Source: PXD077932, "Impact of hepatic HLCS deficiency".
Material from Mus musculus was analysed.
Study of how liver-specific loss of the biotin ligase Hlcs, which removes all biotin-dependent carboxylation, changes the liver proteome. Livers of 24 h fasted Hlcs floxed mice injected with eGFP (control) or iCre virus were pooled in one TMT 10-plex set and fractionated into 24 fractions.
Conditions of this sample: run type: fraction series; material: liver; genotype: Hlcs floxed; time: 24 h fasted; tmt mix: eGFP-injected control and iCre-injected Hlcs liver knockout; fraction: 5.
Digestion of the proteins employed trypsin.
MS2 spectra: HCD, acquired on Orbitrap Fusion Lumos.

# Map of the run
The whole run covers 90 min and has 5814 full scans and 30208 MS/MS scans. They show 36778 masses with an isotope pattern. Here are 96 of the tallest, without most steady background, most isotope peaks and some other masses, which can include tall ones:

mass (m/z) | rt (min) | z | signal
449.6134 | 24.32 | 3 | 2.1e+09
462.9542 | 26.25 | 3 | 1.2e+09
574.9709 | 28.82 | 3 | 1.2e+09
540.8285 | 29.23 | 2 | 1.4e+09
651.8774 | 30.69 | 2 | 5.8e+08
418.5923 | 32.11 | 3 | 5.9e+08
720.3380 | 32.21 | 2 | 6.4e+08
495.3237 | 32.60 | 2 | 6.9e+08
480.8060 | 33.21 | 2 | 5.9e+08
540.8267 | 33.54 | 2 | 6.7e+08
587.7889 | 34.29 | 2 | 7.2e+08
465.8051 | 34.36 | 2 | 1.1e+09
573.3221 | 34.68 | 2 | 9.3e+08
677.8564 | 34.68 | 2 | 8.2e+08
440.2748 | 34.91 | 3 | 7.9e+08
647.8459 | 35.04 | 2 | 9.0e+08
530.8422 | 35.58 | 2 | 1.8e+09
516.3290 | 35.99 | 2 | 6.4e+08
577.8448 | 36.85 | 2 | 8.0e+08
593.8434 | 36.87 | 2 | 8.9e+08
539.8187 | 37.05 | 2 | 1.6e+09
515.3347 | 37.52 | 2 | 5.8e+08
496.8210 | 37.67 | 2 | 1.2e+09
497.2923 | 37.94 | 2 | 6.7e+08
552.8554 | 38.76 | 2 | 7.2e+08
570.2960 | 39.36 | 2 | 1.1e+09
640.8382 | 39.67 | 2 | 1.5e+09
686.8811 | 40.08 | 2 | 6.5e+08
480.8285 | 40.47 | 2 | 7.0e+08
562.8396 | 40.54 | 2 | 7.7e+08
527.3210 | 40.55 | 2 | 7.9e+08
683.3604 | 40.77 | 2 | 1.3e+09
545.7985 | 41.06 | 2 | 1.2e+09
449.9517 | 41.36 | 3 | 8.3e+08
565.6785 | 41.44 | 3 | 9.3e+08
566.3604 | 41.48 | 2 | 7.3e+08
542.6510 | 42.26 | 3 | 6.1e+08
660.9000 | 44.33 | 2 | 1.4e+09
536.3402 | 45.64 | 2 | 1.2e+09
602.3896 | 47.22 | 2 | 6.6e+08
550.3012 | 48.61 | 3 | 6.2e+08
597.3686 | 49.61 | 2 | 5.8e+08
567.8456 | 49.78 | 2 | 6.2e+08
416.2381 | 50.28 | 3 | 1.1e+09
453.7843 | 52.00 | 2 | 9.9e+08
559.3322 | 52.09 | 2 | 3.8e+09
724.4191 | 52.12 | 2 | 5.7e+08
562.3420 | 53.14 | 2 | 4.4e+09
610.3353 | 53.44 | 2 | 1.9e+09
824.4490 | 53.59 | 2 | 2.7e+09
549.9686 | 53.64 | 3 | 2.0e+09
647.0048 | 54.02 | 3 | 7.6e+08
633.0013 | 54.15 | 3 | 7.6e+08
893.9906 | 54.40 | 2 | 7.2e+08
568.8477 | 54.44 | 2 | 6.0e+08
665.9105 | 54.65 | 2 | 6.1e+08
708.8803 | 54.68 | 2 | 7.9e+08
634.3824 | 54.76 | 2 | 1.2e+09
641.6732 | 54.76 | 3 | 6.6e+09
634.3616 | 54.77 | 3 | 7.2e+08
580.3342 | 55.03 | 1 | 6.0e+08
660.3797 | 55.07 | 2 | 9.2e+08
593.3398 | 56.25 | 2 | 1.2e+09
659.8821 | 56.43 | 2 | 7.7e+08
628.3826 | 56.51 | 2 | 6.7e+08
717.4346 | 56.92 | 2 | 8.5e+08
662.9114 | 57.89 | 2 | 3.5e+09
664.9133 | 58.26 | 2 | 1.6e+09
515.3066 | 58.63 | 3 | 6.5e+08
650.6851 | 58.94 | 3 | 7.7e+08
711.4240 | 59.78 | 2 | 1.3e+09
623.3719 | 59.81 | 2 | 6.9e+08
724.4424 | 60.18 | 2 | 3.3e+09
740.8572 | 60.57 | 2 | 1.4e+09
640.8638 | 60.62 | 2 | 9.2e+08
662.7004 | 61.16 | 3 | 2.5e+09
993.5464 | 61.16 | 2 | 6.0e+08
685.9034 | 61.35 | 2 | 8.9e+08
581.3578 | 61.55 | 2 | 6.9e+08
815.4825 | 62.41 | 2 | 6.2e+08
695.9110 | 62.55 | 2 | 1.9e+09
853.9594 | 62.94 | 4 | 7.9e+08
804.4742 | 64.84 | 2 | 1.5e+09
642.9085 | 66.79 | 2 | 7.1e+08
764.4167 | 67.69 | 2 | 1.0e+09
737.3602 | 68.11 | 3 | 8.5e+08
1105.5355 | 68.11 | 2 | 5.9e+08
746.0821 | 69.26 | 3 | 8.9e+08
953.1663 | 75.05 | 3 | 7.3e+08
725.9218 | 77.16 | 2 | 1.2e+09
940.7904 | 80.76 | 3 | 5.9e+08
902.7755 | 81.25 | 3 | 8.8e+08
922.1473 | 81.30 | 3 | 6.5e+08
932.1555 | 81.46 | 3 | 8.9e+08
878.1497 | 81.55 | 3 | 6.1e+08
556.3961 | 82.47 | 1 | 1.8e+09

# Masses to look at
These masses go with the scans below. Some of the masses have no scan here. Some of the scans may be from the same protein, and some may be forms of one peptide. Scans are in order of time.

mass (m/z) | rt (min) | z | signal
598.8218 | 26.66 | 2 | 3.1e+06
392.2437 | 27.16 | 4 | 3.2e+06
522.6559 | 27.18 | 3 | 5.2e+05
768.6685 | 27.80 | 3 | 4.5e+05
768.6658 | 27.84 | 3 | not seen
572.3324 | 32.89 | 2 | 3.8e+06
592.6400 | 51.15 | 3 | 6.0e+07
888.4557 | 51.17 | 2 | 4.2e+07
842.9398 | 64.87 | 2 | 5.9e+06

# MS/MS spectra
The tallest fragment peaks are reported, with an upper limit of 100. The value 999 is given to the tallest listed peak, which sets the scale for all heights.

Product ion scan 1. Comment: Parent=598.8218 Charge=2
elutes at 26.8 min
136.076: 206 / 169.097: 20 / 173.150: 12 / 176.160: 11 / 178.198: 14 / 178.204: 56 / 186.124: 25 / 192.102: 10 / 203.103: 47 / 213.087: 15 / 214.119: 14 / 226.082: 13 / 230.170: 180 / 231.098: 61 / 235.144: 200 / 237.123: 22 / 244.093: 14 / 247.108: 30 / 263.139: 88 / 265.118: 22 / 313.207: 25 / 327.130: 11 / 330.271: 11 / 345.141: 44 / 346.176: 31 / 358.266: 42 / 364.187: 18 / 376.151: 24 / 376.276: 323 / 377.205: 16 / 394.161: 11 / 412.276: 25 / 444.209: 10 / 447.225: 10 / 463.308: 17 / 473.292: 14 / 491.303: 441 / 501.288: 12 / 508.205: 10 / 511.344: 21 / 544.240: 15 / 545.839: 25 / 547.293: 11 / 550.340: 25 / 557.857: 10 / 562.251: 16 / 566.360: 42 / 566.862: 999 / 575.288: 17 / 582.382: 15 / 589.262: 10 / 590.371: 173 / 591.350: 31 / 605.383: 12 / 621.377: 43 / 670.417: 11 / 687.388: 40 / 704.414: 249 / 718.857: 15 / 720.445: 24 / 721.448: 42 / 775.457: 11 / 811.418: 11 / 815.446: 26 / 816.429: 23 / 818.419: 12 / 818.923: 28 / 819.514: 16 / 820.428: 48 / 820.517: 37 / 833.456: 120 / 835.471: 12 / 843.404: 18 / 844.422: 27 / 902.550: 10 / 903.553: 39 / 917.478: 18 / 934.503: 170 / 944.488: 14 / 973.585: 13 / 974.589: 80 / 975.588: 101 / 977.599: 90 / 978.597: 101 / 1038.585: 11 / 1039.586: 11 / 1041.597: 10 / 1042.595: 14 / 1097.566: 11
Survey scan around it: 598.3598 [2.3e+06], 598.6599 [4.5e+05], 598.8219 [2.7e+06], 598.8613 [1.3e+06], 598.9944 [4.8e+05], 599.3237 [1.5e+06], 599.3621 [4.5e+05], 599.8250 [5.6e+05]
Labelled peaks: 376.28: y1; 491.30: y2; 590.37: y3; 704.41: y4; 833.46: y5; 934.50: y6; 1097.57: y7; 263.14: b2; 364.19: b3; 358.27: y1-H2O; 473.29: y2-H2O; 687.39: y4-NH3; 815.45: y5-H2O; 816.43: y5-NH3; 917.48: y6-NH3; 346.18: b3-H2O; 589.26: b5-H2O; 235.14: a2; 186.12: int(NV-CO); 203.10: int(TE-CO); 213.09: int(TE-H2O); 214.12: int(NV); 226.08: int(EN-H2O); 231.10: int(TE); 237.12: int(YT-CO); 244.09: int(EN); 247.11: int(YT-H2O); 265.12: int(YT); 327.13: int(TEN-H2O); 345.14: int(TEN); 376.15: int(YTE-H2O); 394.16: int(YTE); 444.21: int(TENV); 508.21: int(YTEN); 136.08: immonium Y; 230.17: intact tag
Best hit: VYTENVDK[TMT6plex]
Match confidence: 0.99

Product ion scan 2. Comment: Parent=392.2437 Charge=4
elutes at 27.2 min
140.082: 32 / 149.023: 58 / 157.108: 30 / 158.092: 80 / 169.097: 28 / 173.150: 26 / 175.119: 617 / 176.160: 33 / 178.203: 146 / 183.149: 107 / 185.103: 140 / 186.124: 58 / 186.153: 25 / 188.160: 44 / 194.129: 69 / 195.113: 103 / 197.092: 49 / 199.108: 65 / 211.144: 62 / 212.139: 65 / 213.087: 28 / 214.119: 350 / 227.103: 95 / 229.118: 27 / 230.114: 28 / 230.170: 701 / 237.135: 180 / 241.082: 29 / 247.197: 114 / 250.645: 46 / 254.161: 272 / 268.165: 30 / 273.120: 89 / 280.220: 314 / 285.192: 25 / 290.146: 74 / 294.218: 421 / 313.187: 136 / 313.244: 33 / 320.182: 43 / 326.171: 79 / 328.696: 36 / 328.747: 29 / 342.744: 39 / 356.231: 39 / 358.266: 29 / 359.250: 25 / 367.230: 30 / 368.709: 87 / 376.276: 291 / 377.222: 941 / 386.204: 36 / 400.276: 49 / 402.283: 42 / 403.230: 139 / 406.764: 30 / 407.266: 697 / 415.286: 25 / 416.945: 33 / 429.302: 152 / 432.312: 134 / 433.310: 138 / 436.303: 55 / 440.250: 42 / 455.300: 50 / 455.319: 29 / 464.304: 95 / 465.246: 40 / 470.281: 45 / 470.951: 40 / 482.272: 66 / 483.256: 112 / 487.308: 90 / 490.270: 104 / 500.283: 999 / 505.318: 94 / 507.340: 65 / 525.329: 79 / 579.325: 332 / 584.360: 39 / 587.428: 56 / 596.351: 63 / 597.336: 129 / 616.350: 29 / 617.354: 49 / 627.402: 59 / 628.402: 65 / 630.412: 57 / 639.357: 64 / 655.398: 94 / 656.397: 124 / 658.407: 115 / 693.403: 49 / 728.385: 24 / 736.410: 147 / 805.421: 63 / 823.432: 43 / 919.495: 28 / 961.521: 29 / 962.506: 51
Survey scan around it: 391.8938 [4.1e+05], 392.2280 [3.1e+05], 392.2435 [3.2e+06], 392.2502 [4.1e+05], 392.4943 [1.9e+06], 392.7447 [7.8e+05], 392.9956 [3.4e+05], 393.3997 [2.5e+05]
Labelled peaks: 175.12: y1; 290.15: y2; 403.23: y3; 500.28: y4; 250.65: y4(2+); 328.70: y5(2+); 377.22: y6(2+); 490.27: y8(2+); 587.43: b1; 294.22: b1(2+); 342.74: b2(2+); 407.27: b3(2+); 356.23: b5(3+); 157.11: y1-H2O; 158.09: y1-NH3; 273.12: y2-NH3; 386.20: y3-NH3; 482.27: y4-H2O; 483.26: y4-NH3; 639.36: y5-NH3; 320.18: y5-NH3(2+); 736.41: y6-NH3; 368.71: y6-NH3(2+); 961.52: y8-H2O; 962.51: y8-NH3; 525.33: b5-NH3(2+); 183.15: int(PL-CO); 199.11: int(PE-CO); 211.14: int(PL); 227.10: int(PE); 229.12: int(LD); 254.16: int(PR); 326.17: int(PLD); 579.33: int(PRPLD); 230.17: intact tag
Best hit: [TMT6plex]-K[TMT6plex]PEPRPLDR
Match confidence: 0.99

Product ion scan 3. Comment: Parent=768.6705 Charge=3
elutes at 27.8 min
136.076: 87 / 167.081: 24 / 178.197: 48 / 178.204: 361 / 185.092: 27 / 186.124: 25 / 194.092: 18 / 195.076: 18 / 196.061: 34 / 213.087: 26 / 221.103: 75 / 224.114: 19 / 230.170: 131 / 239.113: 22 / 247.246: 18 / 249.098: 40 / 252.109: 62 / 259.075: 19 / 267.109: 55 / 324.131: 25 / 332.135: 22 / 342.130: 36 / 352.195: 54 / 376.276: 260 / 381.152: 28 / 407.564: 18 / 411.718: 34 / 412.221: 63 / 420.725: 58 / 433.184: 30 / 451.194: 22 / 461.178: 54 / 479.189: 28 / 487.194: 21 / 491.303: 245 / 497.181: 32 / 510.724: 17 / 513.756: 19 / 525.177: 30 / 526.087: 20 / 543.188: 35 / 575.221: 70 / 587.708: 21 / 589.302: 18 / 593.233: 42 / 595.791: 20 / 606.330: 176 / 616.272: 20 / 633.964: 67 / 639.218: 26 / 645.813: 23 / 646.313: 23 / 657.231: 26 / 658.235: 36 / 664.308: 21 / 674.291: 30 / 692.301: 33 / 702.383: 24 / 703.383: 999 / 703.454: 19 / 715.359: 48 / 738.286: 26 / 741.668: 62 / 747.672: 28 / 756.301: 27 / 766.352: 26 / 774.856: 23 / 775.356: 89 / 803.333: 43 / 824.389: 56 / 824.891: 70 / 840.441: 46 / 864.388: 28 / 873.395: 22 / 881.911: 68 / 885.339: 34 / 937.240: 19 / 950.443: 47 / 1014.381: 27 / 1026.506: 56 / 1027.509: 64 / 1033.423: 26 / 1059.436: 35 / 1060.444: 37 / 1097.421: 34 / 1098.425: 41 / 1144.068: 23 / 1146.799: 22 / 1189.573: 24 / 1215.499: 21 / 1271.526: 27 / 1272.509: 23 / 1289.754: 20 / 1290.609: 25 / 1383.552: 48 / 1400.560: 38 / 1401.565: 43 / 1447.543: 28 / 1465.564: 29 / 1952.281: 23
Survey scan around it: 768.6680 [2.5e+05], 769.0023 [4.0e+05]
Labelled peaks: 376.28: y1; 491.30: y2; 606.33: y3; 703.38: y4; 352.20: y4(2+); 840.44: y5; 420.73: y5(2+); 1026.51: y7; 513.76: y7(2+); 1189.57: y8; 1290.61: y9; 645.81: y9(2+); 774.86: y11(2+); 824.39: y12(2+); 543.19: b4; 657.23: b5; 756.30: b6; 885.34: b7; 1014.38: b8; 589.30: y3-NH3; 411.72: y5-H2O(2+); 213.09: b2-CH4SO; 259.08: b2-H2O; 342.13: b3-CH4SO; 479.19: b4-CH4SO; 525.18: b4-H2O; 593.23: b5-CH4SO; 639.22: b5-H2O; 692.30: b6-CH4SO; 738.29: b6-H2O; 1097.42: b9-H2O; 1271.53: b11-CH4SO; 1400.56: b12-CH4SO; 1447.54: b12-NH3; 224.11: int(HN-CO); 239.11: int(EH-CO); 249.10: int(EH-H2O); 252.11: int(HN); 267.11: int(EH); 324.13: int(GEH); 381.15: int(EHN); 487.19: int(YGEH); 136.08: immonium Y; 230.17: intact tag; 646.31: y9(2+) 13C; 824.89: y12(2+) 13C; 1027.51: y7 13C; 1098.43: b9-H2O 13C; 1401.57: b12-CH4SO 13C
Best hit: EM[Oxidation]EHNVEETYGEHPDDK[TMT6plex]
Match confidence: 0.99

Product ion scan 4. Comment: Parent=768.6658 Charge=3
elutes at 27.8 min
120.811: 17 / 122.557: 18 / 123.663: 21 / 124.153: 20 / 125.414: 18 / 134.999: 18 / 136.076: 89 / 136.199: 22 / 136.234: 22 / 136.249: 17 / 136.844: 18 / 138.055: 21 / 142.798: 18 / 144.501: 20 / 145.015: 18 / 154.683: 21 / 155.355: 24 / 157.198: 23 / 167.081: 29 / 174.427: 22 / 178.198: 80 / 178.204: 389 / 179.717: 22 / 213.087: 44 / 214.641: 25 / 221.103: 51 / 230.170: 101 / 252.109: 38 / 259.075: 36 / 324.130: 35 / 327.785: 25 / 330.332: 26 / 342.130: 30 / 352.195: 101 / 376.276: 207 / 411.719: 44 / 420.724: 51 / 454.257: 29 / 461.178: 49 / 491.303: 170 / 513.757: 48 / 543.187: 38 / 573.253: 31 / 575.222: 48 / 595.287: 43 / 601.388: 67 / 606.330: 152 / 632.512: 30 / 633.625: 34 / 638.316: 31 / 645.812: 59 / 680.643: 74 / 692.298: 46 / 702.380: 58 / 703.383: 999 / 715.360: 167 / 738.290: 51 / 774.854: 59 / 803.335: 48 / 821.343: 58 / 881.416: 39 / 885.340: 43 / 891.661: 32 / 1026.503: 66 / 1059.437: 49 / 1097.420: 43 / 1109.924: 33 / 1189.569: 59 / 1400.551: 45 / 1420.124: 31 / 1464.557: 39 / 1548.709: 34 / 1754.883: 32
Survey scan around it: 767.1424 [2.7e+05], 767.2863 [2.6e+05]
The same precursor as scan 3 and at about the same time. Shared peaks include that scan's y4, y4(2+), y5(2+), y7, y7(2+), y8, y9(2+) and y11(2+).
Labelled peaks: 376.28: y1; 491.30: y2; 606.33: y3; 703.38: y4; 352.20: y4(2+); 420.72: y5(2+); 1026.50: y7; 513.76: y7(2+); 1189.57: y8; 595.29: y8(2+); 645.81: y9(2+); 1548.71: y11; 774.85: y11(2+); 881.42: y13(2+); 633.63: y14(3+); 543.19: b4; 885.34: b7; 1464.56: b12; 411.72: y5-H2O(2+); 213.09: b2-CH4SO; 259.08: b2-H2O; 342.13: b3-CH4SO; 692.30: b6-CH4SO; 738.29: b6-H2O; 821.34: b7-CH4SO; 1097.42: b9-H2O; 252.11: int(HN); 324.13: int(GEH); 136.08: immonium Y; 230.17: intact tag
Best hit: EM[Oxidation]EHNVEETYGEHPDDK[TMT6plex]
Match confidence: 0.99

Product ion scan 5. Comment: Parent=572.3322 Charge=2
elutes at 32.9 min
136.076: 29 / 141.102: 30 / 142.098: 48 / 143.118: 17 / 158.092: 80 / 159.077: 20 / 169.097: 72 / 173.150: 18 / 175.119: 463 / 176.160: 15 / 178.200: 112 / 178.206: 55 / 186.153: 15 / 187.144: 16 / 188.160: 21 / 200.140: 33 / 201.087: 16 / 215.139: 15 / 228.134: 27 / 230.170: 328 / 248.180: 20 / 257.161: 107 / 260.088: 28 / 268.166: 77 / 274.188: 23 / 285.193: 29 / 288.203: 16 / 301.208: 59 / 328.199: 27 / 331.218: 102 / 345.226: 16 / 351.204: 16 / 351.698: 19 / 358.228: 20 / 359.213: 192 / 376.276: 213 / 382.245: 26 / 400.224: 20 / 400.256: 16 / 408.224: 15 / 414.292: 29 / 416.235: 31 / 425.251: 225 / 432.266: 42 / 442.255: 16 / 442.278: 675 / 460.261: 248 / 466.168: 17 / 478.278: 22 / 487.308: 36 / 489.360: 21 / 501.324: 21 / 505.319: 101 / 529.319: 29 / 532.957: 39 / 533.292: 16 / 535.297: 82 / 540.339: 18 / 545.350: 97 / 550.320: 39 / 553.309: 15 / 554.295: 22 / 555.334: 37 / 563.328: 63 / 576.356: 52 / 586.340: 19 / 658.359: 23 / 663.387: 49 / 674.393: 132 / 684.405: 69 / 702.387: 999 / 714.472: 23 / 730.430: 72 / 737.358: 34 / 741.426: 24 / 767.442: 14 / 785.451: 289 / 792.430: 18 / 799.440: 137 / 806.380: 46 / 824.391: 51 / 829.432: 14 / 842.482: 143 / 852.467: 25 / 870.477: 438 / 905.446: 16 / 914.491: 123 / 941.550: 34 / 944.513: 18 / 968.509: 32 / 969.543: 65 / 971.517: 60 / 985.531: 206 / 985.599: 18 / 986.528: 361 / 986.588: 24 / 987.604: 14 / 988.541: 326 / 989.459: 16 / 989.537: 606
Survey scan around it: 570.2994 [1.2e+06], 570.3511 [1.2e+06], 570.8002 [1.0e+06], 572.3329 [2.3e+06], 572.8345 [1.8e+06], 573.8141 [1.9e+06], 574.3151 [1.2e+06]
Labelled peaks: 175.12: y1; 274.19: y2; 345.23: y3; 442.28: y4; 684.41: y6; 785.45: y7; 359.21: b1; 460.26: b2; 702.39: b4; 799.44: b5; 870.48: b6; 969.54: b7; 158.09: y1-NH3; 257.16: y2-NH3; 328.20: y3-NH3; 425.25: y4-NH3; 553.31: y5-H2O; 554.30: y5-NH3; 767.44: y7-H2O; 442.26: b2-H2O; 555.33: b3-H2O; 852.47: b6-H2O; 331.22: a1; 432.27: a2; 545.35: a3; 674.39: a4; 842.48: a6; 941.55: a7; 563.33: prec-H2O(2+); 141.10: int(PA-CO); 169.10: int(PA); 187.14: int(TI-CO); 215.14: int(TI); 268.17: int(PAV); 230.17: intact tag
Best hit: [TMT6plex]-ETIEPAVR
Match confidence: 0.99

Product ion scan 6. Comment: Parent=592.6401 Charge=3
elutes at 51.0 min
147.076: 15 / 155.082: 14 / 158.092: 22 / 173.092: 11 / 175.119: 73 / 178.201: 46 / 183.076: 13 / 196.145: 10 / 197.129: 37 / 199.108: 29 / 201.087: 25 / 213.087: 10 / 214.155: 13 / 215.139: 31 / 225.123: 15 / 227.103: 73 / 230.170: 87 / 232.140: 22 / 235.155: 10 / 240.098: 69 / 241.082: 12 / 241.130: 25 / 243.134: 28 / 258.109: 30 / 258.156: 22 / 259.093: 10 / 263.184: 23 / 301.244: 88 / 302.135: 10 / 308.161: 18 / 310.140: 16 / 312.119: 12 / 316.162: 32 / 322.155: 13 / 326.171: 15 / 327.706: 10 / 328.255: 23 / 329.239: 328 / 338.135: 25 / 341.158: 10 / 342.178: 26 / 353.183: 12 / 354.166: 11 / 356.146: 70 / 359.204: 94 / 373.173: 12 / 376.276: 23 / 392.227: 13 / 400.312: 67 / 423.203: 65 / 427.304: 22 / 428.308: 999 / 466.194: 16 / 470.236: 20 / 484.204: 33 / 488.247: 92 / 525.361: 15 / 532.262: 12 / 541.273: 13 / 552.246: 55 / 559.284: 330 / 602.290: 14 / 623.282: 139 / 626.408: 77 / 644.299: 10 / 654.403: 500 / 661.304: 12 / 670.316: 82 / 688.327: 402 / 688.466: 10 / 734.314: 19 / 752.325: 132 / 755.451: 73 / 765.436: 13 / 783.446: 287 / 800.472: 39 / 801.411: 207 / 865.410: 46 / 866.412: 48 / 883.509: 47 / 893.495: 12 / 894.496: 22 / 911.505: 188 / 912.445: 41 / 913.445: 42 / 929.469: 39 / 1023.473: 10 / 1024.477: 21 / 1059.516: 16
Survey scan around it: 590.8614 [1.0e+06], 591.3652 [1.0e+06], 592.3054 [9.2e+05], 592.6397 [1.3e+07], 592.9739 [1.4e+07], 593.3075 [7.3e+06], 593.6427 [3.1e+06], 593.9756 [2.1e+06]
Labelled peaks: 175.12: y1; 322.16: y2; 423.20: y3; 552.25: y4; 623.28: y5; 752.33: y6; 865.41: y7; 329.24: b1; 428.31: b2; 525.36: b3; 654.40: b4; 783.45: b5; 911.51: b6; 158.09: y1-NH3; 258.16: y2-CH4SO; 359.20: y3-CH4SO; 488.25: y4-CH4SO; 559.28: y5-CH4SO; 688.33: y6-CH4SO; 734.31: y6-H2O; 801.41: y7-CH4SO; 929.47: y8-CH4SO; 765.44: b5-H2O; 893.50: b6-H2O; 301.24: a1; 400.31: a2; 626.41: a4; 755.45: a5; 883.51: a6; 173.09: int(EA-CO); 183.08: int(EA-H2O); 197.13: int(VP); 199.11: int(PE-CO); 201.09: int(EA); 215.14: int(LE-CO); 225.12: int(LE-H2O); 227.10: int(PE); 240.10: int(EQ-H2O); 241.08: int(EE-H2O); 243.13: int(LE); 258.11: int(EQ); 259.09: int(EE); 302.14: int(AET); 308.16: int(VPE-H2O); 326.17: int(VPE); 338.14: int(PEE-H2O); 356.15: int(PEE); 484.20: int(PEEQ); 230.17: intact tag; 866.41: y7 13C
Best hit: [TMT6plex]-VVPEEQLEAETM[Oxidation]R
Match confidence: 0.99

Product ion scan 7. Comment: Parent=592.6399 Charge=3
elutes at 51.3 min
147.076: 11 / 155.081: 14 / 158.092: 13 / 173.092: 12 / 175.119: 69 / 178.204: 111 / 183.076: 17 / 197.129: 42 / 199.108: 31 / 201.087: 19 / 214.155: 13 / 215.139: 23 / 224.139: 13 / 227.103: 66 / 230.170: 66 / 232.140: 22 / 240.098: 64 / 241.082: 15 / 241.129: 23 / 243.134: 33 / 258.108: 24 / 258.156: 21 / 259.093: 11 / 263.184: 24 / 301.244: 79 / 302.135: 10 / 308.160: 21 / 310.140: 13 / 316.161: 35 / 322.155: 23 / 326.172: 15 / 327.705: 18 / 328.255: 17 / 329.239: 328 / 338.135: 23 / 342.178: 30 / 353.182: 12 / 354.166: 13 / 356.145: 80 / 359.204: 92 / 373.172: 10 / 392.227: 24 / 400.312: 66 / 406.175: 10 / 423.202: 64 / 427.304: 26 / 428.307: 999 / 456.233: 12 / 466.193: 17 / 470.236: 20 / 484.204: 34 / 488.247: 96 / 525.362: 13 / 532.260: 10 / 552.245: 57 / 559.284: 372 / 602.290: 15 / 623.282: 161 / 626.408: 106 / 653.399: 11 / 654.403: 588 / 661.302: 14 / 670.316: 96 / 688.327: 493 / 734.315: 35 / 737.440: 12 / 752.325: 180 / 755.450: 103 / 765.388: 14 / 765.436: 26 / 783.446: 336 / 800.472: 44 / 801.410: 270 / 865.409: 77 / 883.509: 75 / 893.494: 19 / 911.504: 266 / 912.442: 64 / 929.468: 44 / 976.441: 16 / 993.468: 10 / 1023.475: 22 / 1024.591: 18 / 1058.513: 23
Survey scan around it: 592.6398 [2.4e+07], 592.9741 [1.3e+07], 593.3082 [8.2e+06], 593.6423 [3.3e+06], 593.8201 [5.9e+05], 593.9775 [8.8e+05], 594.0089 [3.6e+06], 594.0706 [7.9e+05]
Same precursor as scan 6 and at about the same time. Shared peaks include that scan's b6, y1, y2, y3, y4, y5, y6 and y7.
Labelled peaks: 175.12: y1; 322.16: y2; 423.20: y3; 552.25: y4; 623.28: y5; 752.33: y6; 865.41: y7; 993.47: y8; 329.24: b1; 428.31: b2; 525.36: b3; 654.40: b4; 783.45: b5; 911.50: b6; 1024.59: b7; 158.09: y1-NH3; 258.16: y2-CH4SO; 359.20: y3-CH4SO; 406.18: y3-NH3; 488.25: y4-CH4SO; 559.28: y5-CH4SO; 688.33: y6-CH4SO; 734.32: y6-H2O; 801.41: y7-CH4SO; 929.47: y8-CH4SO; 976.44: y8-NH3; 1058.51: y9-CH4SO; 765.44: b5-H2O; 893.49: b6-H2O; 301.24: a1; 400.31: a2; 626.41: a4; 755.45: a5; 883.51: a6; 173.09: int(EA-CO); 183.08: int(EA-H2O); 197.13: int(VP); 199.11: int(PE-CO); 201.09: int(EA); 215.14: int(LE-CO); 227.10: int(PE); 240.10: int(EQ-H2O); 241.08: int(EE-H2O); 243.13: int(LE); 258.11: int(EQ); 259.09: int(EE); 302.14: int(AET); 308.16: int(VPE-H2O); 326.17: int(VPE); 338.14: int(PEE-H2O); 356.15: int(PEE); 484.20: int(PEEQ); 230.17: intact tag
Best hit: [TMT6plex]-VVPEEQLEAETM[Oxidation]R
Match confidence: 0.99

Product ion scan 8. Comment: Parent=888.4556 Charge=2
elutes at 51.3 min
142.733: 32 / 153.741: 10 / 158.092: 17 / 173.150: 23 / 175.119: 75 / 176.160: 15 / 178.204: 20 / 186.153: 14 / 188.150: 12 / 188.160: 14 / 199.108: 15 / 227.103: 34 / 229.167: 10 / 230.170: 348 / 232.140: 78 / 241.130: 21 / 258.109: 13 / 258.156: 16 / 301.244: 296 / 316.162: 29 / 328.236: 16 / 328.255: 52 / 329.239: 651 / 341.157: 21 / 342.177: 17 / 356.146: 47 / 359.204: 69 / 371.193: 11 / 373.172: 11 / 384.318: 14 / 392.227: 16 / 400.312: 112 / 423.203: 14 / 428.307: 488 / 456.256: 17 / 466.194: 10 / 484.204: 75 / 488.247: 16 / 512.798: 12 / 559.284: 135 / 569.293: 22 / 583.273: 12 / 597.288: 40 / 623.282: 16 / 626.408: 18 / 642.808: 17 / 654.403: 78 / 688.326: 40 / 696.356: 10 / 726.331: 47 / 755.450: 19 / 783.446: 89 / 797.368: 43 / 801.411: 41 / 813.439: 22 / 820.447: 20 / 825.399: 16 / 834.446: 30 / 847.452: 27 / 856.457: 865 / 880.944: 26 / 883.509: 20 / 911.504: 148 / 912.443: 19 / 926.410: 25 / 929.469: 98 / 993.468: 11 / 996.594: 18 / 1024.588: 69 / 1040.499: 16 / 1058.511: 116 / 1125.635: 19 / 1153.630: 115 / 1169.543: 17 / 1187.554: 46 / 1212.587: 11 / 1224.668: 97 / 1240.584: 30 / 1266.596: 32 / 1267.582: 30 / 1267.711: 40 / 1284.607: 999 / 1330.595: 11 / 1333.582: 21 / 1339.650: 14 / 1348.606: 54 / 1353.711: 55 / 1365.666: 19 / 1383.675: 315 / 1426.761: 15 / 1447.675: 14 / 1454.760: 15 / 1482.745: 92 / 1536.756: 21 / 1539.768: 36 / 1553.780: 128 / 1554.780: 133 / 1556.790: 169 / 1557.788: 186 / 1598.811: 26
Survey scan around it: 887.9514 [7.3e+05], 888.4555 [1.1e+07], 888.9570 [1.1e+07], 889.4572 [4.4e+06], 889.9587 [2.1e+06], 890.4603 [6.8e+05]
Same neutral mass as scan 7, at another charge and at about the same time. Shared peaks include that scan's b4, b5, b6, b7, y1, y3, y5 and y8.
Labelled peaks: 175.12: y1; 423.20: y3; 623.28: y5; 993.47: y8; 1348.61: y11; 1447.68: y12; 329.24: b1; 428.31: b2; 654.40: b4; 783.45: b5; 911.50: b6; 1024.59: b7; 1153.63: b8; 1224.67: b9; 1353.71: b10; 1454.76: b11; 158.09: y1-NH3; 258.16: y2-CH4SO; 359.20: y3-CH4SO; 488.25: y4-CH4SO; 559.28: y5-CH4SO; 688.33: y6-CH4SO; 801.41: y7-CH4SO; 929.47: y8-CH4SO; 1058.51: y9-CH4SO; 1187.55: y10-CH4SO; 1284.61: y11-CH4SO; 1330.60: y11-H2O; 1383.68: y12-CH4SO; 301.24: a1; 400.31: a2; 626.41: a4; 755.45: a5; 883.51: a6; 996.59: a7; 1125.64: a8; 1426.76: a11; 856.46: prec-CH4SO(2+); 356.15: int(PEE); 371.19: int(EQL); 484.20: int(PEEQ); 597.29: int(PEEQL); 726.33: int(PEEQLE); 230.17: intact tag
Best hit: [TMT6plex]-VVPEEQLEAETM[Oxidation]R
Match confidence: 0.99

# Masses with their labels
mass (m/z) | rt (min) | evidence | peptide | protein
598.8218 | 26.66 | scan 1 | VYTENVDK[TMT6plex] | Esyt2
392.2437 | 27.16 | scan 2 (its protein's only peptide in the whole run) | [TMT6plex]-K[TMT6plex]PEPRPLDR | Mrpl37 (rests on one peptide)
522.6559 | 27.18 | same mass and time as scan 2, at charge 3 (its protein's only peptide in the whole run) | [TMT6plex]-K[TMT6plex]PEPRPLDR | Mrpl37 (rests on one peptide)
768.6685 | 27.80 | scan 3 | EM[Oxidation]EHNVEETYGEHPDDK[TMT6plex] | Golim4
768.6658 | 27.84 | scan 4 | EM[Oxidation]EHNVEETYGEHPDDK[TMT6plex] | Golim4
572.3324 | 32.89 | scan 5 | [TMT6plex]-ETIEPAVR | Esyt2
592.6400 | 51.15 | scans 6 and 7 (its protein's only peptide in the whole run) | [TMT6plex]-VVPEEQLEAETM[Oxidation]R | Echdc3 (rests on one peptide)
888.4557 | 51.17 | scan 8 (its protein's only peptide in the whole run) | [TMT6plex]-VVPEEQLEAETM[Oxidation]R | Echdc3 (rests on one peptide)
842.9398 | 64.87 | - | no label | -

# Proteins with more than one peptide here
- Scans 1 and 5: 2 peptides of Extended synaptotagmin-2 (Esyt2, Q3TZZ7). These scans cover residues 143-150 and 178-185 of its 845 residues.